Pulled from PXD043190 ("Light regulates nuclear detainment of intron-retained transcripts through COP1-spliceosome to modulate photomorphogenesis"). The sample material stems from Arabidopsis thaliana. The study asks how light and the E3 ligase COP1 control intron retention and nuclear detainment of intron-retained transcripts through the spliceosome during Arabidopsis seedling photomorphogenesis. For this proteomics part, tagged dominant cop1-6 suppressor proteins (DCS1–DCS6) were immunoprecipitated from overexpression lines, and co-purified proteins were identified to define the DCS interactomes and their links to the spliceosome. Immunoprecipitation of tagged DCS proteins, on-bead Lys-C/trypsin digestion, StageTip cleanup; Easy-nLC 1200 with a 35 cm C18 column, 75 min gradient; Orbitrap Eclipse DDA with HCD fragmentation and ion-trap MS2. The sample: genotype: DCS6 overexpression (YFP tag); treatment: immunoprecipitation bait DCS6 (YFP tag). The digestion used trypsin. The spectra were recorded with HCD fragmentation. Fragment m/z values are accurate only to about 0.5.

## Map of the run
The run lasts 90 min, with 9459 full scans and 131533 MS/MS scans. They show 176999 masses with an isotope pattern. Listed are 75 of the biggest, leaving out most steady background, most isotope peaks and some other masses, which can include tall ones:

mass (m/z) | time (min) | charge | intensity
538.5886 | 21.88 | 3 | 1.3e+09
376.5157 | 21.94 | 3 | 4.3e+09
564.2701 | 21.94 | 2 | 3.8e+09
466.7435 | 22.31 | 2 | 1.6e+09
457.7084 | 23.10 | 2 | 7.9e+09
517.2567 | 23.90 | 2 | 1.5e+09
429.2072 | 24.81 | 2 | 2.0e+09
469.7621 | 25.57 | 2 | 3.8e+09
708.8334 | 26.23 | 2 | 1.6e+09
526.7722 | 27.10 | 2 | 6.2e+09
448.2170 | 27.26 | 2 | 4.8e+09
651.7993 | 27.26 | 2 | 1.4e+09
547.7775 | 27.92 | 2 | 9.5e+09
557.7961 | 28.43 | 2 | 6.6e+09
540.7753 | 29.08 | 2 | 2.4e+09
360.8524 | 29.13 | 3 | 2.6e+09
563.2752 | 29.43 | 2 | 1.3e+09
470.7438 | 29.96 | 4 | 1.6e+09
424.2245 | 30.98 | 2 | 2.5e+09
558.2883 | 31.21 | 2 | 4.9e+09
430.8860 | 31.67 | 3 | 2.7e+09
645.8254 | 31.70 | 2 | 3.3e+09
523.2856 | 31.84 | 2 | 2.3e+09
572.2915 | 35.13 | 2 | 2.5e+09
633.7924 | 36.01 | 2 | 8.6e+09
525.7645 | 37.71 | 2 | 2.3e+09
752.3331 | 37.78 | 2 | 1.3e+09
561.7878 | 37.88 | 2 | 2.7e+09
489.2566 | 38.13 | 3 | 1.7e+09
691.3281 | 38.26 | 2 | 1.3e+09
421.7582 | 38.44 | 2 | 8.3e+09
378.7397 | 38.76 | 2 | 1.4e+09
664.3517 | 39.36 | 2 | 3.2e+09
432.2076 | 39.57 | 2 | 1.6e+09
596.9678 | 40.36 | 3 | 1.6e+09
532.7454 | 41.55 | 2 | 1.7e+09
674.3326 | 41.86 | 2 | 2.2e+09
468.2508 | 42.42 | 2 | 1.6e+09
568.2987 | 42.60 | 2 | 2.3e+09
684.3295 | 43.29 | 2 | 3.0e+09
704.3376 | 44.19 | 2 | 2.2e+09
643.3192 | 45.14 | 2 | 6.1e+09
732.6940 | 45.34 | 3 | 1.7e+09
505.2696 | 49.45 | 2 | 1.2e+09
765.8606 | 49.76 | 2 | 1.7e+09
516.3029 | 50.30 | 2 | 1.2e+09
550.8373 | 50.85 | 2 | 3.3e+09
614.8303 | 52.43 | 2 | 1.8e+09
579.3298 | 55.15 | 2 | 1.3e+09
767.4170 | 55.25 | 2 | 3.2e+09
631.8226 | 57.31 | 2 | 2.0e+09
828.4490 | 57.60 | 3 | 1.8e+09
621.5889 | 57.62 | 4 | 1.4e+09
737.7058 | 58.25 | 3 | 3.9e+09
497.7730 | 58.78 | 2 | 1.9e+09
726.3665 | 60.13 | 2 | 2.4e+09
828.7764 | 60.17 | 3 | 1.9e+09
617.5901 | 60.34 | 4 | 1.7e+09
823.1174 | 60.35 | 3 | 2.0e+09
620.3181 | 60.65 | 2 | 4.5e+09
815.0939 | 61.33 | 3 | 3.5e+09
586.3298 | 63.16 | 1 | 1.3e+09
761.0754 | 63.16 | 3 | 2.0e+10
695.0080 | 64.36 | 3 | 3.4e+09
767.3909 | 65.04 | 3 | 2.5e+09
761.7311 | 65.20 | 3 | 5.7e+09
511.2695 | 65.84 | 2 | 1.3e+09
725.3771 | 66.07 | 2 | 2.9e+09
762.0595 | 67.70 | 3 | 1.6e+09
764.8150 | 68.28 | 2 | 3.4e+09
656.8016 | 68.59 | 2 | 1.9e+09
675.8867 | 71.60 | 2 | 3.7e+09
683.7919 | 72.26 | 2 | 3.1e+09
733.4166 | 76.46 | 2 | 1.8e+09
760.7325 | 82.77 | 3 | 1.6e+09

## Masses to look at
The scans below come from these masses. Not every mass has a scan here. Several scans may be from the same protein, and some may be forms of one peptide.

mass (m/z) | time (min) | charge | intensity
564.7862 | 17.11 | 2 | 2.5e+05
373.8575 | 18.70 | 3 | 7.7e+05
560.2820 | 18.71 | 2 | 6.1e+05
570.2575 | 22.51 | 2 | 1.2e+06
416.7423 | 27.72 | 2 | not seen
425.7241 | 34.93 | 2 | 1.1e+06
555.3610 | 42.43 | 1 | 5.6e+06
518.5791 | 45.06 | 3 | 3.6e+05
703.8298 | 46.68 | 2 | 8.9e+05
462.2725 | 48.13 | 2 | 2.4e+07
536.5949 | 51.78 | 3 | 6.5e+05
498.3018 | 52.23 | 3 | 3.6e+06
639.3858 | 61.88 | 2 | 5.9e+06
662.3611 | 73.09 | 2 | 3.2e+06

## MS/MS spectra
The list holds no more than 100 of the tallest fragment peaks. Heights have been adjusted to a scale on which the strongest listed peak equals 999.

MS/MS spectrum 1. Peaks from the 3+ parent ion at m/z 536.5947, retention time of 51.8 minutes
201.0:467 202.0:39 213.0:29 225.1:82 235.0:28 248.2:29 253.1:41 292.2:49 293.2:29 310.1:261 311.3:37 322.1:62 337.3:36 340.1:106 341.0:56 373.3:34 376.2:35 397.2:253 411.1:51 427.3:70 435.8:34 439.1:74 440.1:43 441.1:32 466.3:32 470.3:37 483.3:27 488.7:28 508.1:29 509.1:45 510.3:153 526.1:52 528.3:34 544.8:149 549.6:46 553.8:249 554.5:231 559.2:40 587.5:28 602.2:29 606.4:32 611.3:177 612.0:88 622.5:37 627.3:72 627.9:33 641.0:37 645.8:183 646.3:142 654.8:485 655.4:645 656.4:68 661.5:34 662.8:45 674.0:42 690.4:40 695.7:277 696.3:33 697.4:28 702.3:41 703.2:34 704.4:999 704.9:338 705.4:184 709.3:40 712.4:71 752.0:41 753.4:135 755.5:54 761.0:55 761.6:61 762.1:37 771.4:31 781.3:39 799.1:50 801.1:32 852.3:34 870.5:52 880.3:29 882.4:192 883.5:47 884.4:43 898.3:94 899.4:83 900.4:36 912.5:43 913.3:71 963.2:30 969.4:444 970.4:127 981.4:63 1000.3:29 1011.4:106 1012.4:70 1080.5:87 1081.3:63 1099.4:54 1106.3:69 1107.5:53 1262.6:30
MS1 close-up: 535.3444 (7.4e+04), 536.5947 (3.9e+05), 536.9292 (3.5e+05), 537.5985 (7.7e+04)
Peak identities: 310.1 [y2 +YK]; 397.2 [y3 +S]; 510.3 [y4 +L]; 696.3 [y5 +W]; 753.4 [y6 +G]; 882.4 [y7 +E]; 969.4 [y8 +S]; 553.8 [y9^2 +H]; 654.8 [y11^2 +SD]; 704.4 [y12^2 +V]; 761.0 [y13^2 +L]; 201.0 [b2 +SL]; 912.5 [b9]; 292.2 [y2-18]; 544.8 [y9-18^2]; 645.8 [y11-18^2]; 1080.5 [b10-18]; 611.3 [y10^2 or a6]; 883.5 [y7 isotope]; 970.4 [y8 isotope]; 1081.3 [b10-18 isotope]
Best hit: SLVSDHSEGWLSYK
Estimated probability: 0.99
Protein: Protein virilizer homolog (VIR, F4J8G7)

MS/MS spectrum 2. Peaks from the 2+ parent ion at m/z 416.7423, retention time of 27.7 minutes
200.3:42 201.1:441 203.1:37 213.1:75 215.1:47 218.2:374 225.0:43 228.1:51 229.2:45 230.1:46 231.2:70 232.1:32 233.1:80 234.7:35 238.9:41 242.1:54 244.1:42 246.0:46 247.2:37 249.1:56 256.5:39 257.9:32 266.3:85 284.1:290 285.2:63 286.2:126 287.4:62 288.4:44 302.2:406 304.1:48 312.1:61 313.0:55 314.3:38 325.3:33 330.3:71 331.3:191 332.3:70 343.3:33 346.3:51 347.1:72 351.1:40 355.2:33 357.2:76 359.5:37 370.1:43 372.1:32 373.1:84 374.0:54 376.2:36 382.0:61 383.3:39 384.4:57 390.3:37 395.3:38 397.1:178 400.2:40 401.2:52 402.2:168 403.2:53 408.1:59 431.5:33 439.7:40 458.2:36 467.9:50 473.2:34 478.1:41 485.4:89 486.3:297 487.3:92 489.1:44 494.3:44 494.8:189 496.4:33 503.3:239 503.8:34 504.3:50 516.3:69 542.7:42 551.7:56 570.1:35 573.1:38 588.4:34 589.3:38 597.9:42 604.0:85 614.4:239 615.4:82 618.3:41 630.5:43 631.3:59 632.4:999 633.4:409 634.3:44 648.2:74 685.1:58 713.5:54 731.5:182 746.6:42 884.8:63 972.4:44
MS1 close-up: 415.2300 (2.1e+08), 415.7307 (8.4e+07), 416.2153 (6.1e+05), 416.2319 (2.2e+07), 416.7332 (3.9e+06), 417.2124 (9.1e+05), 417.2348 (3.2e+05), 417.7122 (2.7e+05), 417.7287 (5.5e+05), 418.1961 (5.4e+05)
Peak identities: 218.2 [y2 +AK]; 331.3 [y3 +L]; 402.2 [y4 +A]; 503.3 [y5 +T]; 632.4 [y6 +E]; 731.5 [y7 +V]; 201.1 [b2 +TV]; 330.3 [b3 +E]; 485.4 [y5-18]; 486.3 [y5-17]; 614.4 [y6-18]; 713.5 [y7-18]; 312.1 [b3-18]; 302.2 [a3]; 403.2 [y4 isotope]; 487.3 [y5-17 isotope]; 633.4 [y6 isotope]
Best hit: TVETALAK
Estimated probability: 0.99
Protein: Microtubule-associated protein 70-1 (MAP70.1, Q9C9X0)

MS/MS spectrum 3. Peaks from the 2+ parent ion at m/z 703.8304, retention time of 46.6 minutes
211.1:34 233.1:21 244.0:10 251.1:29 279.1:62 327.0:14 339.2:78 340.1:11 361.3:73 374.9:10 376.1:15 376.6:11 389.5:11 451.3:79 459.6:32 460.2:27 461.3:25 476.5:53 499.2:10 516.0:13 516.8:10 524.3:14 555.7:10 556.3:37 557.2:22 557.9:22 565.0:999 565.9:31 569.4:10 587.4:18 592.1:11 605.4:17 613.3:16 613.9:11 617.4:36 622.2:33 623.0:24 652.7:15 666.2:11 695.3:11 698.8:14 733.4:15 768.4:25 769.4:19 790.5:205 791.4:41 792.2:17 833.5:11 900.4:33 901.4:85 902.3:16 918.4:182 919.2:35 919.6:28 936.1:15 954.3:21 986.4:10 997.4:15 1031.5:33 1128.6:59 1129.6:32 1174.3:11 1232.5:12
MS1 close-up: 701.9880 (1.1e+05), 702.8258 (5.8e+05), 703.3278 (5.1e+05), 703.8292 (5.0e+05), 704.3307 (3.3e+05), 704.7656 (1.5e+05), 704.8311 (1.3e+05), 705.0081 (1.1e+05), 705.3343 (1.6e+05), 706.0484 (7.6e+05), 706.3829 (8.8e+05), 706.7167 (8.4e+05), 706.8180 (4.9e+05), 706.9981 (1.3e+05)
Peak identities: 361.3 [y3 +ADR]; 790.5 [y7]; 918.4 [y8 +Q]; 1031.5 [y9 +L]; 1128.6 [y10 +P]; 565.0 [y10^2]; 279.1 [b2 +YD]; 617.4 [b5 +PLQ]; 900.4 [y8-18]; 901.4 [y8-17]; 251.1 [a2]; 791.4 [y7 isotope]; 902.3 [y8-17 isotope]; 919.2 [y8 isotope]; 1129.6 [y10 isotope]
Best hit: YDPLQGKEDADR
Estimated probability: 0.99
Protein: Small ribosomal subunit protein bS16cy (RPS16-1, O65686)

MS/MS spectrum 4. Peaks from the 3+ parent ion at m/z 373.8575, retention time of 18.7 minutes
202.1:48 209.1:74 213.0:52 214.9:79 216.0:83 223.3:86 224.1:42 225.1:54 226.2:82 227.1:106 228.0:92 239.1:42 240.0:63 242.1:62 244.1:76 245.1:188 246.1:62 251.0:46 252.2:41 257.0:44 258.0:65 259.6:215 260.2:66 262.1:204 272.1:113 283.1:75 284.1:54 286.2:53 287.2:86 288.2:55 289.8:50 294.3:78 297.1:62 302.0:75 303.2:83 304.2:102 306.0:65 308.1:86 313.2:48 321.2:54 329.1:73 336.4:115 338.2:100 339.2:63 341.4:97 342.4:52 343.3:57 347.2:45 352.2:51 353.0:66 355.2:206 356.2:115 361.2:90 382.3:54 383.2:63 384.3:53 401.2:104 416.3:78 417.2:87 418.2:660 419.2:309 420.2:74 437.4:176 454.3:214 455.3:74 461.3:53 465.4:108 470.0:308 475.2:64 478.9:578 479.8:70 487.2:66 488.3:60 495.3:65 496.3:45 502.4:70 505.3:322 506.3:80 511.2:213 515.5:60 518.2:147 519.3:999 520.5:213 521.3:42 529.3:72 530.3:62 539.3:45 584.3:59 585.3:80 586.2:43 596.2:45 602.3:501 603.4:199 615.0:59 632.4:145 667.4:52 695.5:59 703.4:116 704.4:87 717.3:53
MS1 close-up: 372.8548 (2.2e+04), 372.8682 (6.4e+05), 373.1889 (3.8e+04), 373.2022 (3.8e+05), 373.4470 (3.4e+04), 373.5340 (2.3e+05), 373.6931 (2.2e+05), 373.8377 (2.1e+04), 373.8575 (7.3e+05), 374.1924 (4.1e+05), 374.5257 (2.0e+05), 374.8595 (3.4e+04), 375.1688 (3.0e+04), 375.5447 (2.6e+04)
Peak identities: 262.1 [y2 +SR]; 361.2 [y3 +V]; 418.2 [y4 +G]; 505.3 [y5 +S]; 602.3 [y6 +P]; 717.3 [y7 +D]; 437.4 [y8^2 +R]; 518.2 [b4]; 259.6 [b4^2]; 308.1 [b5^2 +P]; 401.2 [y4-17]; 585.3 [y6-17]; 506.3 [y5 isotope]; 603.4 [y6 isotope]
Best hit: VM(ox)RDPSGVSR
Estimated probability: 0.99
Protein: Polyadenylate-binding protein 8 (PAB8, Q9FXA2)

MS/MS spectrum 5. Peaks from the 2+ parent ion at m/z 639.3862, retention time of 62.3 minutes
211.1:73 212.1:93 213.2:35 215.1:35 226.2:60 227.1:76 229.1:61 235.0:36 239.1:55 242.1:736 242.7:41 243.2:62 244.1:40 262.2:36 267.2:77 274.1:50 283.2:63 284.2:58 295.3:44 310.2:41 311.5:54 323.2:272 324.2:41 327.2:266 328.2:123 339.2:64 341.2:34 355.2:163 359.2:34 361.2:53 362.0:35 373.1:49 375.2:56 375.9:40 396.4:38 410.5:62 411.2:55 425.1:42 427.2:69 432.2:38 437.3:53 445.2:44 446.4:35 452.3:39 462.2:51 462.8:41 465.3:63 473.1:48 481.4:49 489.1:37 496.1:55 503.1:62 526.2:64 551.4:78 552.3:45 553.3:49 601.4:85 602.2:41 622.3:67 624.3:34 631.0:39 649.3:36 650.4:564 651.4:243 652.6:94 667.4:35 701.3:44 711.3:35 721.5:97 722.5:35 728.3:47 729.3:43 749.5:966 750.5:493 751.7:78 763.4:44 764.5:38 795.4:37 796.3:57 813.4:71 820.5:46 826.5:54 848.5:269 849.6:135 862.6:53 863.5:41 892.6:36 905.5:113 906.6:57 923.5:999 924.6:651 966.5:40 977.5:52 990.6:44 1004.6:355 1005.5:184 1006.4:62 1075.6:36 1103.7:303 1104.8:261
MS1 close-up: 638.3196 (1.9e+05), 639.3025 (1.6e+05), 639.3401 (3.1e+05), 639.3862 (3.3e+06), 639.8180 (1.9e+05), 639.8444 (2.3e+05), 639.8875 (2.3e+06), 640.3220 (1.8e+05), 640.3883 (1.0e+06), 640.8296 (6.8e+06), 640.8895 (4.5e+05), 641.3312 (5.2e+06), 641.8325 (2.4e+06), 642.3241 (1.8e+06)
Peak identities: 274.1 [y3 +VVG]; 601.4 [y6 +PMV]; 826.5 [y8 +PK]; 923.5 [y9 +P]; 242.1 [b3 +AGL]; 355.2 [b4 +I]; 452.3 [b5 +P]; 905.5 [b9]; 1004.6 [b10 +V]; 1103.7 [b11 +V]; 327.2 [a4]; 602.2 [y6 isotope]; 924.6 [y9 isotope]; 1005.5 [b10 isotope]; 1104.8 [b11 isotope]
Best hit: AGLIPPKPMVVVG
Estimated probability: 0.99
Protein: Small ribosomal subunit protein bS16cy (RPS16-1, O65686)

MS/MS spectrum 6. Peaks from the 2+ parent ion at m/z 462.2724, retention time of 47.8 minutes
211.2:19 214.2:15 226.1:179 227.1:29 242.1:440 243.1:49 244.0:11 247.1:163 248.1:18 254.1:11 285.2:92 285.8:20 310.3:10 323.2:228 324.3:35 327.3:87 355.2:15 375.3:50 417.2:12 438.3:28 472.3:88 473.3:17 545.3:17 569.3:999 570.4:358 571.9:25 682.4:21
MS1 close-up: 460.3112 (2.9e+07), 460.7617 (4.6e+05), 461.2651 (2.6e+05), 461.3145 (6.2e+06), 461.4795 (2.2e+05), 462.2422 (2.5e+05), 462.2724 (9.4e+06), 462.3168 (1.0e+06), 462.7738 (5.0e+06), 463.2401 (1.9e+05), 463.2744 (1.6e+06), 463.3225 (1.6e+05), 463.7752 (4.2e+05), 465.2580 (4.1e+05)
Against scan 5, the neutral mass is about 354.23 Da lighter. The peaks in common include that scan's b3. Moved by the same mass: scan 5's y6 to 247.1 (y2 here), y8 to 472.3 (y4 here), y9 to 569.3 (y5 here).
Peak identities: 247.1 [y2 +PM]; 375.3 [y3 +K]; 472.3 [y4 +P]; 569.3 [y5 +P]; 285.2 [y5^2]; 682.4 [y6 +I]; 242.1 [b3 +AGL]; 327.3 [a4]; 473.3 [y4 isotope]; 570.4 [y5 isotope]
Best hit: AGLIPPKPM
Estimated probability: 0.99
Protein: Small ribosomal subunit protein bS16cy (RPS16-1, O65686)

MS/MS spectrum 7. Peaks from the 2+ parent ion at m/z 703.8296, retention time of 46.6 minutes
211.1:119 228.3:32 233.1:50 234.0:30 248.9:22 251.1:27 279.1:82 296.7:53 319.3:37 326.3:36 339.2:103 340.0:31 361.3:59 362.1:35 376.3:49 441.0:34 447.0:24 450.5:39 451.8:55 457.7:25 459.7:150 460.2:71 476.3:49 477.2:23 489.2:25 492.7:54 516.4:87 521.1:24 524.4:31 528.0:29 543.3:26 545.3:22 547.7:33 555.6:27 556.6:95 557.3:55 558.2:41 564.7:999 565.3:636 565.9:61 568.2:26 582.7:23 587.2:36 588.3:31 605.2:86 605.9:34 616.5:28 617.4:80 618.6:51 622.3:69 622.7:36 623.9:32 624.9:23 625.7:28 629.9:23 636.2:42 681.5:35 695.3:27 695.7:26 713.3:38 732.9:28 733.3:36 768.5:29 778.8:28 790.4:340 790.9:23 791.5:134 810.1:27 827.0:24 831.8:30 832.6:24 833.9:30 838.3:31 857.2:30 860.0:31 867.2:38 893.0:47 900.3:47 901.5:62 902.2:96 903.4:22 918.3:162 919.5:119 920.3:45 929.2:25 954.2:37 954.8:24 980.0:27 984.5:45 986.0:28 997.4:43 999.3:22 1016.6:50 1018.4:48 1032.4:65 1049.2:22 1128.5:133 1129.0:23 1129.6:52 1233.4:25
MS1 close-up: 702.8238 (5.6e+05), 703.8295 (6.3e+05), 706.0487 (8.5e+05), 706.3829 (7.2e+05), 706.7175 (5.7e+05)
Same precursor as scan 3 and at about the same time. The peaks in common include that scan's b2, b5, y3, y7, y8, y10 and y10^2.
Peak identities: 361.3 [y3 +ADR]; 476.3 [y4 +D]; 605.2 [y5 +E]; 733.3 [y6 +K]; 790.4 [y7 +G]; 918.3 [y8 +Q]; 459.7 [y8^2]; 516.4 [y9^2 +L]; 1128.5 [y10 +P]; 564.7 [y10^2]; 279.1 [b2 +YD]; 376.3 [b3 +P]; 489.2 [b4 +L]; 617.4 [b5 +Q]; 901.5 [y8-17]; 251.1 [a2]; 919.5 [y8 isotope]
Best hit: YDPLQGKEDADR
Estimated probability: 0.99
Protein: Small ribosomal subunit protein bS16cy (RPS16-1, O65686)

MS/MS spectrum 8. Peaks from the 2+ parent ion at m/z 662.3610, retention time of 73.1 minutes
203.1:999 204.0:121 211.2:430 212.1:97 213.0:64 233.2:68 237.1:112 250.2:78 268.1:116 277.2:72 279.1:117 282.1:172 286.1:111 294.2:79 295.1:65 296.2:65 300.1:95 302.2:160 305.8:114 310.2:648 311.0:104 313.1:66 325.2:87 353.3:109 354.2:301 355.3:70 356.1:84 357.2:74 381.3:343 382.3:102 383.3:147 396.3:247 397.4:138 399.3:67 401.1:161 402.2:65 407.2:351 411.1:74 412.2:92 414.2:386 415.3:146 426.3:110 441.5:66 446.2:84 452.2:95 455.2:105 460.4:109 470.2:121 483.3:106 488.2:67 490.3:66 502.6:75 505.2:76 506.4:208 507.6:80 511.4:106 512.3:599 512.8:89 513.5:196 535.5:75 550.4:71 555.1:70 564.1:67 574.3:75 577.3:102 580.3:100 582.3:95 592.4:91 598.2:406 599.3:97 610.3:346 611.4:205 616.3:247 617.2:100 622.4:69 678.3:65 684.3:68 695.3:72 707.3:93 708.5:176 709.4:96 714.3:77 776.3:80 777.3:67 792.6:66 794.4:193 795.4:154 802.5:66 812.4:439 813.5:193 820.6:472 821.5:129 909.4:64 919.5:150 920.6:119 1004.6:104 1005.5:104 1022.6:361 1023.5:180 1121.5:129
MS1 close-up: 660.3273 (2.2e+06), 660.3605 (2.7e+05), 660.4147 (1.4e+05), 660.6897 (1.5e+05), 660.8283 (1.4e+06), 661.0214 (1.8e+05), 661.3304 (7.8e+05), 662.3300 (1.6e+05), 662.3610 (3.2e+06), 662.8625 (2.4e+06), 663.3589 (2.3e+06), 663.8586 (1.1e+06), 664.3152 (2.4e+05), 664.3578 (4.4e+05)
Peak identities: 302.2 [y3 +VAL]; 415.3 [y4 +I]; 512.3 [y5 +P]; 611.4 [y6 +V]; 708.5 [y7 +P]; 300.1 [b3 +DSP]; 401.1 [b4 +T]; 488.2 [b5 +S]; 616.3 [b6 +Q]; 812.4 [b8 +PV]; 909.4 [b9 +P]; 1022.6 [b10 +I]; 282.1 [b3-18]; 470.2 [b5-18]; 598.2 [b6-18]; 695.3 [b7-18]; 794.4 [b8-18]; 1004.6 [b10-18]; 203.1 [y2 or b2]; 1121.5 [b11 or y11]; 599.3 [b6-18 isotope]; 617.2 [b6 isotope]; 709.4 [y7 isotope]; 813.5 [b8 isotope]; 1023.5 [b10 isotope]
Best hit: DSPTSQPVPIVAL
Estimated probability: 0.99
Protein: Polyadenylate-binding protein 8 (PAB8, Q9FXA2)

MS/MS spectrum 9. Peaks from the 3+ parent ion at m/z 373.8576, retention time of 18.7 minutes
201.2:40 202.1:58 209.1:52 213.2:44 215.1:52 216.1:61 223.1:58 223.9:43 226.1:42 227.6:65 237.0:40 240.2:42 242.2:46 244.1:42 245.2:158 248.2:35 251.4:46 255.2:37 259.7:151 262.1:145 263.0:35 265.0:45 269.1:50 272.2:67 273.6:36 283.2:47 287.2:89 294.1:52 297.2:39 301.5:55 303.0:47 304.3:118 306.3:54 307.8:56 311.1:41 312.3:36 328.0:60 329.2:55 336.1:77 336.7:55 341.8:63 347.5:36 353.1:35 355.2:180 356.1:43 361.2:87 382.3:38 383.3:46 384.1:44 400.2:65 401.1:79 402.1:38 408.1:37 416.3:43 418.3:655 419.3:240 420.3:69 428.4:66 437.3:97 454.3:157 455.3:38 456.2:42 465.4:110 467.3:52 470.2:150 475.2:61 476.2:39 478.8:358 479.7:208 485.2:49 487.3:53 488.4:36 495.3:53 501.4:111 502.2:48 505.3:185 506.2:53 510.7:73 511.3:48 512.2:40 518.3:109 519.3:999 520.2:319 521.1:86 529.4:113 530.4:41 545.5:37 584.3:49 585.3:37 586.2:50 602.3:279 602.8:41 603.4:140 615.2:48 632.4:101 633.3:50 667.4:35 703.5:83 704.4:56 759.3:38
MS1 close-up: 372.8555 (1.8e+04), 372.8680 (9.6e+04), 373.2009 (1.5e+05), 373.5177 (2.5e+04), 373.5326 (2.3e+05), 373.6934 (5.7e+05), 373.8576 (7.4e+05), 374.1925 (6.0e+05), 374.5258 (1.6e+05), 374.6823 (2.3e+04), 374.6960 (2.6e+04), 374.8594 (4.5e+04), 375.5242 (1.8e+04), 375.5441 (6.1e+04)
Same precursor as scan 4 and at about the same time. Shared peaks include that scan's b4, b4^2, y2, y3, y4, y5, y6 and y8^2.
Peak identities: 262.1 [y2 +SR]; 361.2 [y3 +V]; 418.3 [y4 +G]; 505.3 [y5 +S]; 602.3 [y6 +P]; 437.3 [y8^2 +RD]; 518.3 [b4]; 259.7 [b4^2]; 615.2 [b5 +P]; 759.3 [b7 +SG]; 245.2 [y2-17]; 419.3 [y4 isotope]; 506.2 [y5 isotope]
Best hit: VM(ox)RDPSGVSR
Estimated probability: 0.99
Protein: Polyadenylate-binding protein 8 (PAB8, Q9FXA2)

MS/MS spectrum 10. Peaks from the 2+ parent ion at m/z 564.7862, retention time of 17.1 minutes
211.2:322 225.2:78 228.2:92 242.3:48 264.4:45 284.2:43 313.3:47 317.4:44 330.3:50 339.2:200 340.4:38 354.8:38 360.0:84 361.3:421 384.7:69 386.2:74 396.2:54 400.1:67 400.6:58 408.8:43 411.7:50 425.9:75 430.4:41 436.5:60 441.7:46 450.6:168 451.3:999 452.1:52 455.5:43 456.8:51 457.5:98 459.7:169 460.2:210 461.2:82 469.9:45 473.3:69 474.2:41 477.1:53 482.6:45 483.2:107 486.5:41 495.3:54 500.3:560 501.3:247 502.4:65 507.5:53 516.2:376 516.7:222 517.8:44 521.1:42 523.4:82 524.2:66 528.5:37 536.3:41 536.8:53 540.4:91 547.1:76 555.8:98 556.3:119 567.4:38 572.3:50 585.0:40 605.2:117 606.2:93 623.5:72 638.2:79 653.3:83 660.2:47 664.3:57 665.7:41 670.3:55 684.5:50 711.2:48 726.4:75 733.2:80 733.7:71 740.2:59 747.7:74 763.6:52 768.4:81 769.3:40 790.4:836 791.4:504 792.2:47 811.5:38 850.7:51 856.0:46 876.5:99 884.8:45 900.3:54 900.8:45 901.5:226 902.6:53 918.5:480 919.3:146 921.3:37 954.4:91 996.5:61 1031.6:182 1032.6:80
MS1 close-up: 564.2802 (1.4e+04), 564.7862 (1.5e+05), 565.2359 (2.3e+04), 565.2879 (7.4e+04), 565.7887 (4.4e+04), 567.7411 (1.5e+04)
Against scan 7, this peptide measures about 278.09 Da lighter. Shared peaks include scan 7's y3, y5, y6, y7, y8 and y9^2. Shifted by that mass: scan 7's b4 to 211.2 (b2 here), b5 to 339.2 (b3 here).
Peak identities: 361.3 [y3 +ADR]; 605.2 [y5 +ED]; 733.2 [y6 +K]; 790.4 [y7 +G]; 918.5 [y8 +Q]; 460.2 [y8^2]; 1031.6 [y9 +L]; 516.2 [y9^2]; 211.2 [b2 +PL]; 339.2 [b3 +Q]; 396.2 [b4 +G]; 653.3 [b6 +KE]; 768.4 [b7 +D]; 954.4 [b9 +AD]; 901.5 [y8-17]; 555.8 [p-18^2]; 769.3 [b7 isotope]; 791.4 [y7 isotope]; 902.6 [y8-17 isotope]; 919.3 [y8 isotope]; 1032.6 [y9 isotope]
Best hit: PLQGKEDADR
Estimated probability: 0.99
Protein: Small ribosomal subunit protein bS16cy (RPS16-1, O65686)

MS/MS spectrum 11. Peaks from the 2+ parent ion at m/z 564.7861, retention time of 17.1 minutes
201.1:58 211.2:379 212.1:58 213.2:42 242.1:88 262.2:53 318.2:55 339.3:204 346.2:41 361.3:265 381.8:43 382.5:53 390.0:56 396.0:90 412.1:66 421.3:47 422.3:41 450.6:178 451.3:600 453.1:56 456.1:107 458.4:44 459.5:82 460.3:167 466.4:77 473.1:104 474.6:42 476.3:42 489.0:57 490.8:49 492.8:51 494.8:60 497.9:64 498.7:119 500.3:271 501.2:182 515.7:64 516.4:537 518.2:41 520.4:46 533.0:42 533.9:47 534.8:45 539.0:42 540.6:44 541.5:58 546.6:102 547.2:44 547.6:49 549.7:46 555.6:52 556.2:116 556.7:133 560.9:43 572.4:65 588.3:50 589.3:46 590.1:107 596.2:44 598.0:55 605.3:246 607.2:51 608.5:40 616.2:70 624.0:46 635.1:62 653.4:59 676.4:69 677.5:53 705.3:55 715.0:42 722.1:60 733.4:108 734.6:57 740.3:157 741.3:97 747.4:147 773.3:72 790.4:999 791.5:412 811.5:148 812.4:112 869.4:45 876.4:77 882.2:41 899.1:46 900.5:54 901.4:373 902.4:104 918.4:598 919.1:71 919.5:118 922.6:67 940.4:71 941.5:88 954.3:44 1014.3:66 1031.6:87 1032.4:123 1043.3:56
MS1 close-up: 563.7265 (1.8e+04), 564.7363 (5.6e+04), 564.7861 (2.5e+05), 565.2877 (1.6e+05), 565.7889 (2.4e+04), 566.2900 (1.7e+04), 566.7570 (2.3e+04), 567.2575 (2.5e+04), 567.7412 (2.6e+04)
Same precursor as scan 10 and at about the same time. Shared peaks include scan 10's b6, y3, y5, y6, y7, y8, y9 and y9^2.
Peak identities: 361.3 [y3 +ADR]; 476.3 [y4 +D]; 605.3 [y5 +E]; 733.4 [y6 +K]; 790.4 [y7 +G]; 918.4 [y8 +Q]; 1031.6 [y9 +L]; 516.4 [y9^2]; 211.2 [b2 +PL]; 339.3 [b3 +Q]; 653.4 [b6 +GKE]; 773.3 [y7-17]; 900.5 [y8-18]; 901.4 [y8-17]; 811.5 [a8]; 791.5 [y7 isotope]; 902.4 [y8-17 isotope]
Best hit: PLQGKEDADR
Estimated probability: 0.99
Protein: Small ribosomal subunit protein bS16cy (RPS16-1, O65686)

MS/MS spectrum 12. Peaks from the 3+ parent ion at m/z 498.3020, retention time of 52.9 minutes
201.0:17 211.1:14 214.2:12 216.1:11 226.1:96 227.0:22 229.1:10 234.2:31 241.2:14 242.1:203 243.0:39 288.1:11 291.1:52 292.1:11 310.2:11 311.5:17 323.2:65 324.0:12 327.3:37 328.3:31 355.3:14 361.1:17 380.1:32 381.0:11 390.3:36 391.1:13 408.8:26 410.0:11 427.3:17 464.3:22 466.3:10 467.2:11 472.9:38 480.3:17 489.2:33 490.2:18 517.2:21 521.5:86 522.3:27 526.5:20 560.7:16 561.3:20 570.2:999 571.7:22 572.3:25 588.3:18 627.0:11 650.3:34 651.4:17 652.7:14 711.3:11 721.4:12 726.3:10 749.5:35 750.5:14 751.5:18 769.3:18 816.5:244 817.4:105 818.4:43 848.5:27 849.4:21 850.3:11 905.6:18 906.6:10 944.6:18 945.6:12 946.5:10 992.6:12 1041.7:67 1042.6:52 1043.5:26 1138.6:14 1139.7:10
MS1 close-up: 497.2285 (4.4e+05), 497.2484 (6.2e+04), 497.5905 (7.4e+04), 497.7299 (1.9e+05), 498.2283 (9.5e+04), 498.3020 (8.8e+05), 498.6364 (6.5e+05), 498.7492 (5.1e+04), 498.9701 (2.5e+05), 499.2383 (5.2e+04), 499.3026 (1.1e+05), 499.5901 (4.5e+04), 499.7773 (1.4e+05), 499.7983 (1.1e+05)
Against scan 5, this peptide measures about 215.13 Da heavier. Recurring here: scan 5's b3. Moved by the same mass: scan 5's y3 to 489.2 (y5 here), y6 to 816.5 (y8 here), y8 to 1041.7 (y10 here).
Peak identities: 234.2 [y2 +SK]; 291.1 [y3 +G]; 390.3 [y4 +V]; 489.2 [y5 +V]; 816.5 [y8 +PMV]; 408.8 [y8^2]; 472.9 [y9^2 +K]; 1041.7 [y10 +P]; 521.5 [y10^2]; 570.2 [y11^2 +P]; 242.1 [b3 +AGL]; 327.3 [a4]; 391.1 [y4 isotope]; 817.4 [y8 isotope]; 1042.6 [y10 isotope]
Best hit: AGLIPPKPMVVVGSK
Estimated probability: 0.99
Protein: Small ribosomal subunit protein bS16cy (RPS16-1, O65686)

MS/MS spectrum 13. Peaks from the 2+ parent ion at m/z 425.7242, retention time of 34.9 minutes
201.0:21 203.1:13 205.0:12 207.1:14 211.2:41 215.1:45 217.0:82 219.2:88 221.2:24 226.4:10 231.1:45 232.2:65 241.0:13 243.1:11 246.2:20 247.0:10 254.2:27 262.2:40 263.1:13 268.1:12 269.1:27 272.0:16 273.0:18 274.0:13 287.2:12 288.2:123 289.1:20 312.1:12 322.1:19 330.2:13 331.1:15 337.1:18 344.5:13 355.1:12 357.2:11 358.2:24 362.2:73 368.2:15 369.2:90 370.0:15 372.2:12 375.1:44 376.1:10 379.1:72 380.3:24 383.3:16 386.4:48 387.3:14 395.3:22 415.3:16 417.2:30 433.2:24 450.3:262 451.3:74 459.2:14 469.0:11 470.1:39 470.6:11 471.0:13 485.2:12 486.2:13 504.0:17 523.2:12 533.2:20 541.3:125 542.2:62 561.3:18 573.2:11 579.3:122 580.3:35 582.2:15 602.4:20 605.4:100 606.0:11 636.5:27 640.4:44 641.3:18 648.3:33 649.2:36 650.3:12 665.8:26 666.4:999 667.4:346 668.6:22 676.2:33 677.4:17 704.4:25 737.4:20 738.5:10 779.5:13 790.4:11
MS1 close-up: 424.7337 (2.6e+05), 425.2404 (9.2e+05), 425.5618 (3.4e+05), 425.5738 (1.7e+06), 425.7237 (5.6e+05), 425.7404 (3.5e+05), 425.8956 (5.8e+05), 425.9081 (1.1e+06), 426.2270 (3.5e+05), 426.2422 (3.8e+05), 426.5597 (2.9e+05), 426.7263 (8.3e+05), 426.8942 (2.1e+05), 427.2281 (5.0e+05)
Peak identities: 232.2 [y2 +GR]; 450.3 [y4 +AF]; 579.3 [y5 +E]; 666.4 [y6 +S]; 362.2 [y3-17]; 433.2 [y4-17]; 254.2 [b3-18]; 451.3 [y4 isotope]; 580.3 [y5 isotope]; 667.4 [y6 isotope]
Best hit: AISEAFGR
Estimated probability: 0.99
Protein: DNA ligase 1 (LIG1, Q42572)

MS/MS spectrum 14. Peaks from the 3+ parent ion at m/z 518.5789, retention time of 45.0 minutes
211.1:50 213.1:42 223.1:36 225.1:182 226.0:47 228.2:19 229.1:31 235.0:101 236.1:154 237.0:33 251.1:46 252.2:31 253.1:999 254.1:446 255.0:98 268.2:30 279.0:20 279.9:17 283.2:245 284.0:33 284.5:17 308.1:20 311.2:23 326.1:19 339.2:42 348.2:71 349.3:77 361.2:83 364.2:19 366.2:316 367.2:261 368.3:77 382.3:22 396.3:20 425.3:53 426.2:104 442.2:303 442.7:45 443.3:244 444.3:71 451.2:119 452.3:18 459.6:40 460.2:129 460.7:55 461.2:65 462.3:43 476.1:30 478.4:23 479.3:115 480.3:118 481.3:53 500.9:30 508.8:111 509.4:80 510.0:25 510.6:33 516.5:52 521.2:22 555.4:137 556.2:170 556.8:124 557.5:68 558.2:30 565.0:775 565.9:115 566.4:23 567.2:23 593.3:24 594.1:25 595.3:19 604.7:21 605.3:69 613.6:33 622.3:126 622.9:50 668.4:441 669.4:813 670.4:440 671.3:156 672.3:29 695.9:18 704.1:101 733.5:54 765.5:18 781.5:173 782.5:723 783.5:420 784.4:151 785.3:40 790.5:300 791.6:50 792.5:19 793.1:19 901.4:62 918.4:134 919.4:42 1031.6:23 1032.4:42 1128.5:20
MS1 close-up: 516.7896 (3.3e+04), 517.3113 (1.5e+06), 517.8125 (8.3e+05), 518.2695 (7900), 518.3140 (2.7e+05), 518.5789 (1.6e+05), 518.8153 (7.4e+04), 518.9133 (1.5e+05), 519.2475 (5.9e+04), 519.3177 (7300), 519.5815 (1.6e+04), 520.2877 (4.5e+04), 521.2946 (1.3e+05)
Against scan 3, this peptide measures about 147.07 Da heavier. The peaks in common include that scan's y3, y7, y8, y9, y10 and y10^2. Shifted by that mass: scan 3's b2 to 426.2 (b3 here).
Peak identities: 361.2 [y3 +ADR]; 476.1 [y4 +D]; 605.3 [y5 +E]; 790.5 [y7 +GK]; 918.4 [y8 +Q]; 460.2 [y8^2]; 1031.6 [y9 +L]; 516.5 [y9^2]; 1128.5 [y10 +P]; 565.0 [y10^2]; 622.3 [y11^2 +D]; 704.1 [y12^2 +Y]; 311.2 [b2 +FY]; 426.2 [b3 +D]; 283.2 [a2]; 791.6 [y7 isotope]; 919.4 [y8 isotope]
Best hit: FYDPLQGKEDADR
Estimated probability: 0.99
Protein: Small ribosomal subunit protein bS16cy (RPS16-1, O65686)

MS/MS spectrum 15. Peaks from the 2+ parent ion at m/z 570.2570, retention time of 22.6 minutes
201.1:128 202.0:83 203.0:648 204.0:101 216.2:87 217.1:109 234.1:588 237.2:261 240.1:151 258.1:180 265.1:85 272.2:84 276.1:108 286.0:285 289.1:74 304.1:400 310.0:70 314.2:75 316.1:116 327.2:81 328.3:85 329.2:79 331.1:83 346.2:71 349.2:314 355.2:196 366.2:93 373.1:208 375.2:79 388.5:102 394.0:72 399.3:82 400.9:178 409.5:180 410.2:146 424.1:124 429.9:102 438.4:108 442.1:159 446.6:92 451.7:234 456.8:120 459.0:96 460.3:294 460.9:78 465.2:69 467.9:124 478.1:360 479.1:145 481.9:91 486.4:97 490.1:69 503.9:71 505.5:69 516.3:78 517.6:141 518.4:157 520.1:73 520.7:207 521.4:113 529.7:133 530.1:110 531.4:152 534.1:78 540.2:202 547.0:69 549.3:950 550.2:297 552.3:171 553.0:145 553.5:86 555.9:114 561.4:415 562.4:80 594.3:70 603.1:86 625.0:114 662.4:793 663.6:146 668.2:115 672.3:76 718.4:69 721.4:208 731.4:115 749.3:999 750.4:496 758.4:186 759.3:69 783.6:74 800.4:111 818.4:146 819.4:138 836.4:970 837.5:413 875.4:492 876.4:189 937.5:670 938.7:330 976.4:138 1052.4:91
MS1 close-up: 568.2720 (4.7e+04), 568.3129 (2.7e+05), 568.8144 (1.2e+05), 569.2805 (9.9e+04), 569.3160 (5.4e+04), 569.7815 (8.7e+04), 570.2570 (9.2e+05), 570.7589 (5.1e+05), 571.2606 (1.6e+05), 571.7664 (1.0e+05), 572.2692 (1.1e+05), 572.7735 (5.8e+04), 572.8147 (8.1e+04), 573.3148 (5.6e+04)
Peak identities: 234.1 [y2 +SK]; 349.2 [y3 +D]; 549.3 [y5 +AE]; 662.4 [y6 +I]; 749.3 [y7 +S]; 375.2 [y7^2]; 836.4 [y8 +S]; 937.5 [y9 +T]; 1052.4 [y10 +D]; 203.0 [b2 +SD]; 304.1 [b3 +T]; 216.2 [y2-18]; 217.1 [y2-17]; 818.4 [y8-18]; 286.0 [b3-18]; 373.1 [b4-18]; 276.1 [a3]; 478.1 [b5 or y4]; 561.4 [p-18^2]; 550.2 [y5 isotope]; 663.6 [y6 isotope]; 750.4 [y7 isotope]; 837.5 [y8 isotope]
Best hit: SDTSSIAEDSK
Estimated probability: 0.99
Protein: DNA ligase 1 (LIG1, Q42572)

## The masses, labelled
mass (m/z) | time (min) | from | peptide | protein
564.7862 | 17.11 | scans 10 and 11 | PLQGKEDADR | RPS16-1
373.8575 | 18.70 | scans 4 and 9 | VM(ox)RDPSGVSR | PAB8
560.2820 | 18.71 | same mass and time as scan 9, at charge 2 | VM(ox)RDPSGVSR | PAB8
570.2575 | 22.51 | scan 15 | SDTSSIAEDSK | LIG1
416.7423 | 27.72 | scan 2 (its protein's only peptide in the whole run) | TVETALAK | MAP70.1 (rests on one peptide)
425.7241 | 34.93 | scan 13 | AISEAFGR | LIG1
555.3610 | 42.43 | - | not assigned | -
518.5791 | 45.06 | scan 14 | FYDPLQGKEDADR | RPS16-1
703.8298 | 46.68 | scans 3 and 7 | YDPLQGKEDADR | RPS16-1
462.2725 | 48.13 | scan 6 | AGLIPPKPM | RPS16-1
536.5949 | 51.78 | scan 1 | SLVSDHSEGWLSYK | VIR
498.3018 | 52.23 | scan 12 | AGLIPPKPMVVVGSK | RPS16-1
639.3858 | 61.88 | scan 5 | AGLIPPKPMVVVG | RPS16-1
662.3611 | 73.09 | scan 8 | DSPTSQPVPIVAL | PAB8

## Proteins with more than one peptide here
- Scans 3, 5, 6, 7, 10, 11, 12 and 14: 6 peptides of Small ribosomal subunit protein bS16cy (RPS16-1, O65686). These scans cover residues 39-51 and 80-94 of its 113 residues.
- Scans 4, 8 and 9: 2 peptides of Polyadenylate-binding protein 8 (PAB8, Q9FXA2). These scans cover residues 358-367 and 565-577 of its 671 residues.
- Scans 13 and 15: 2 peptides of DNA ligase 1 (LIG1, Q42572). These scans cover residues 122-132 and 245-252 of its 790 residues.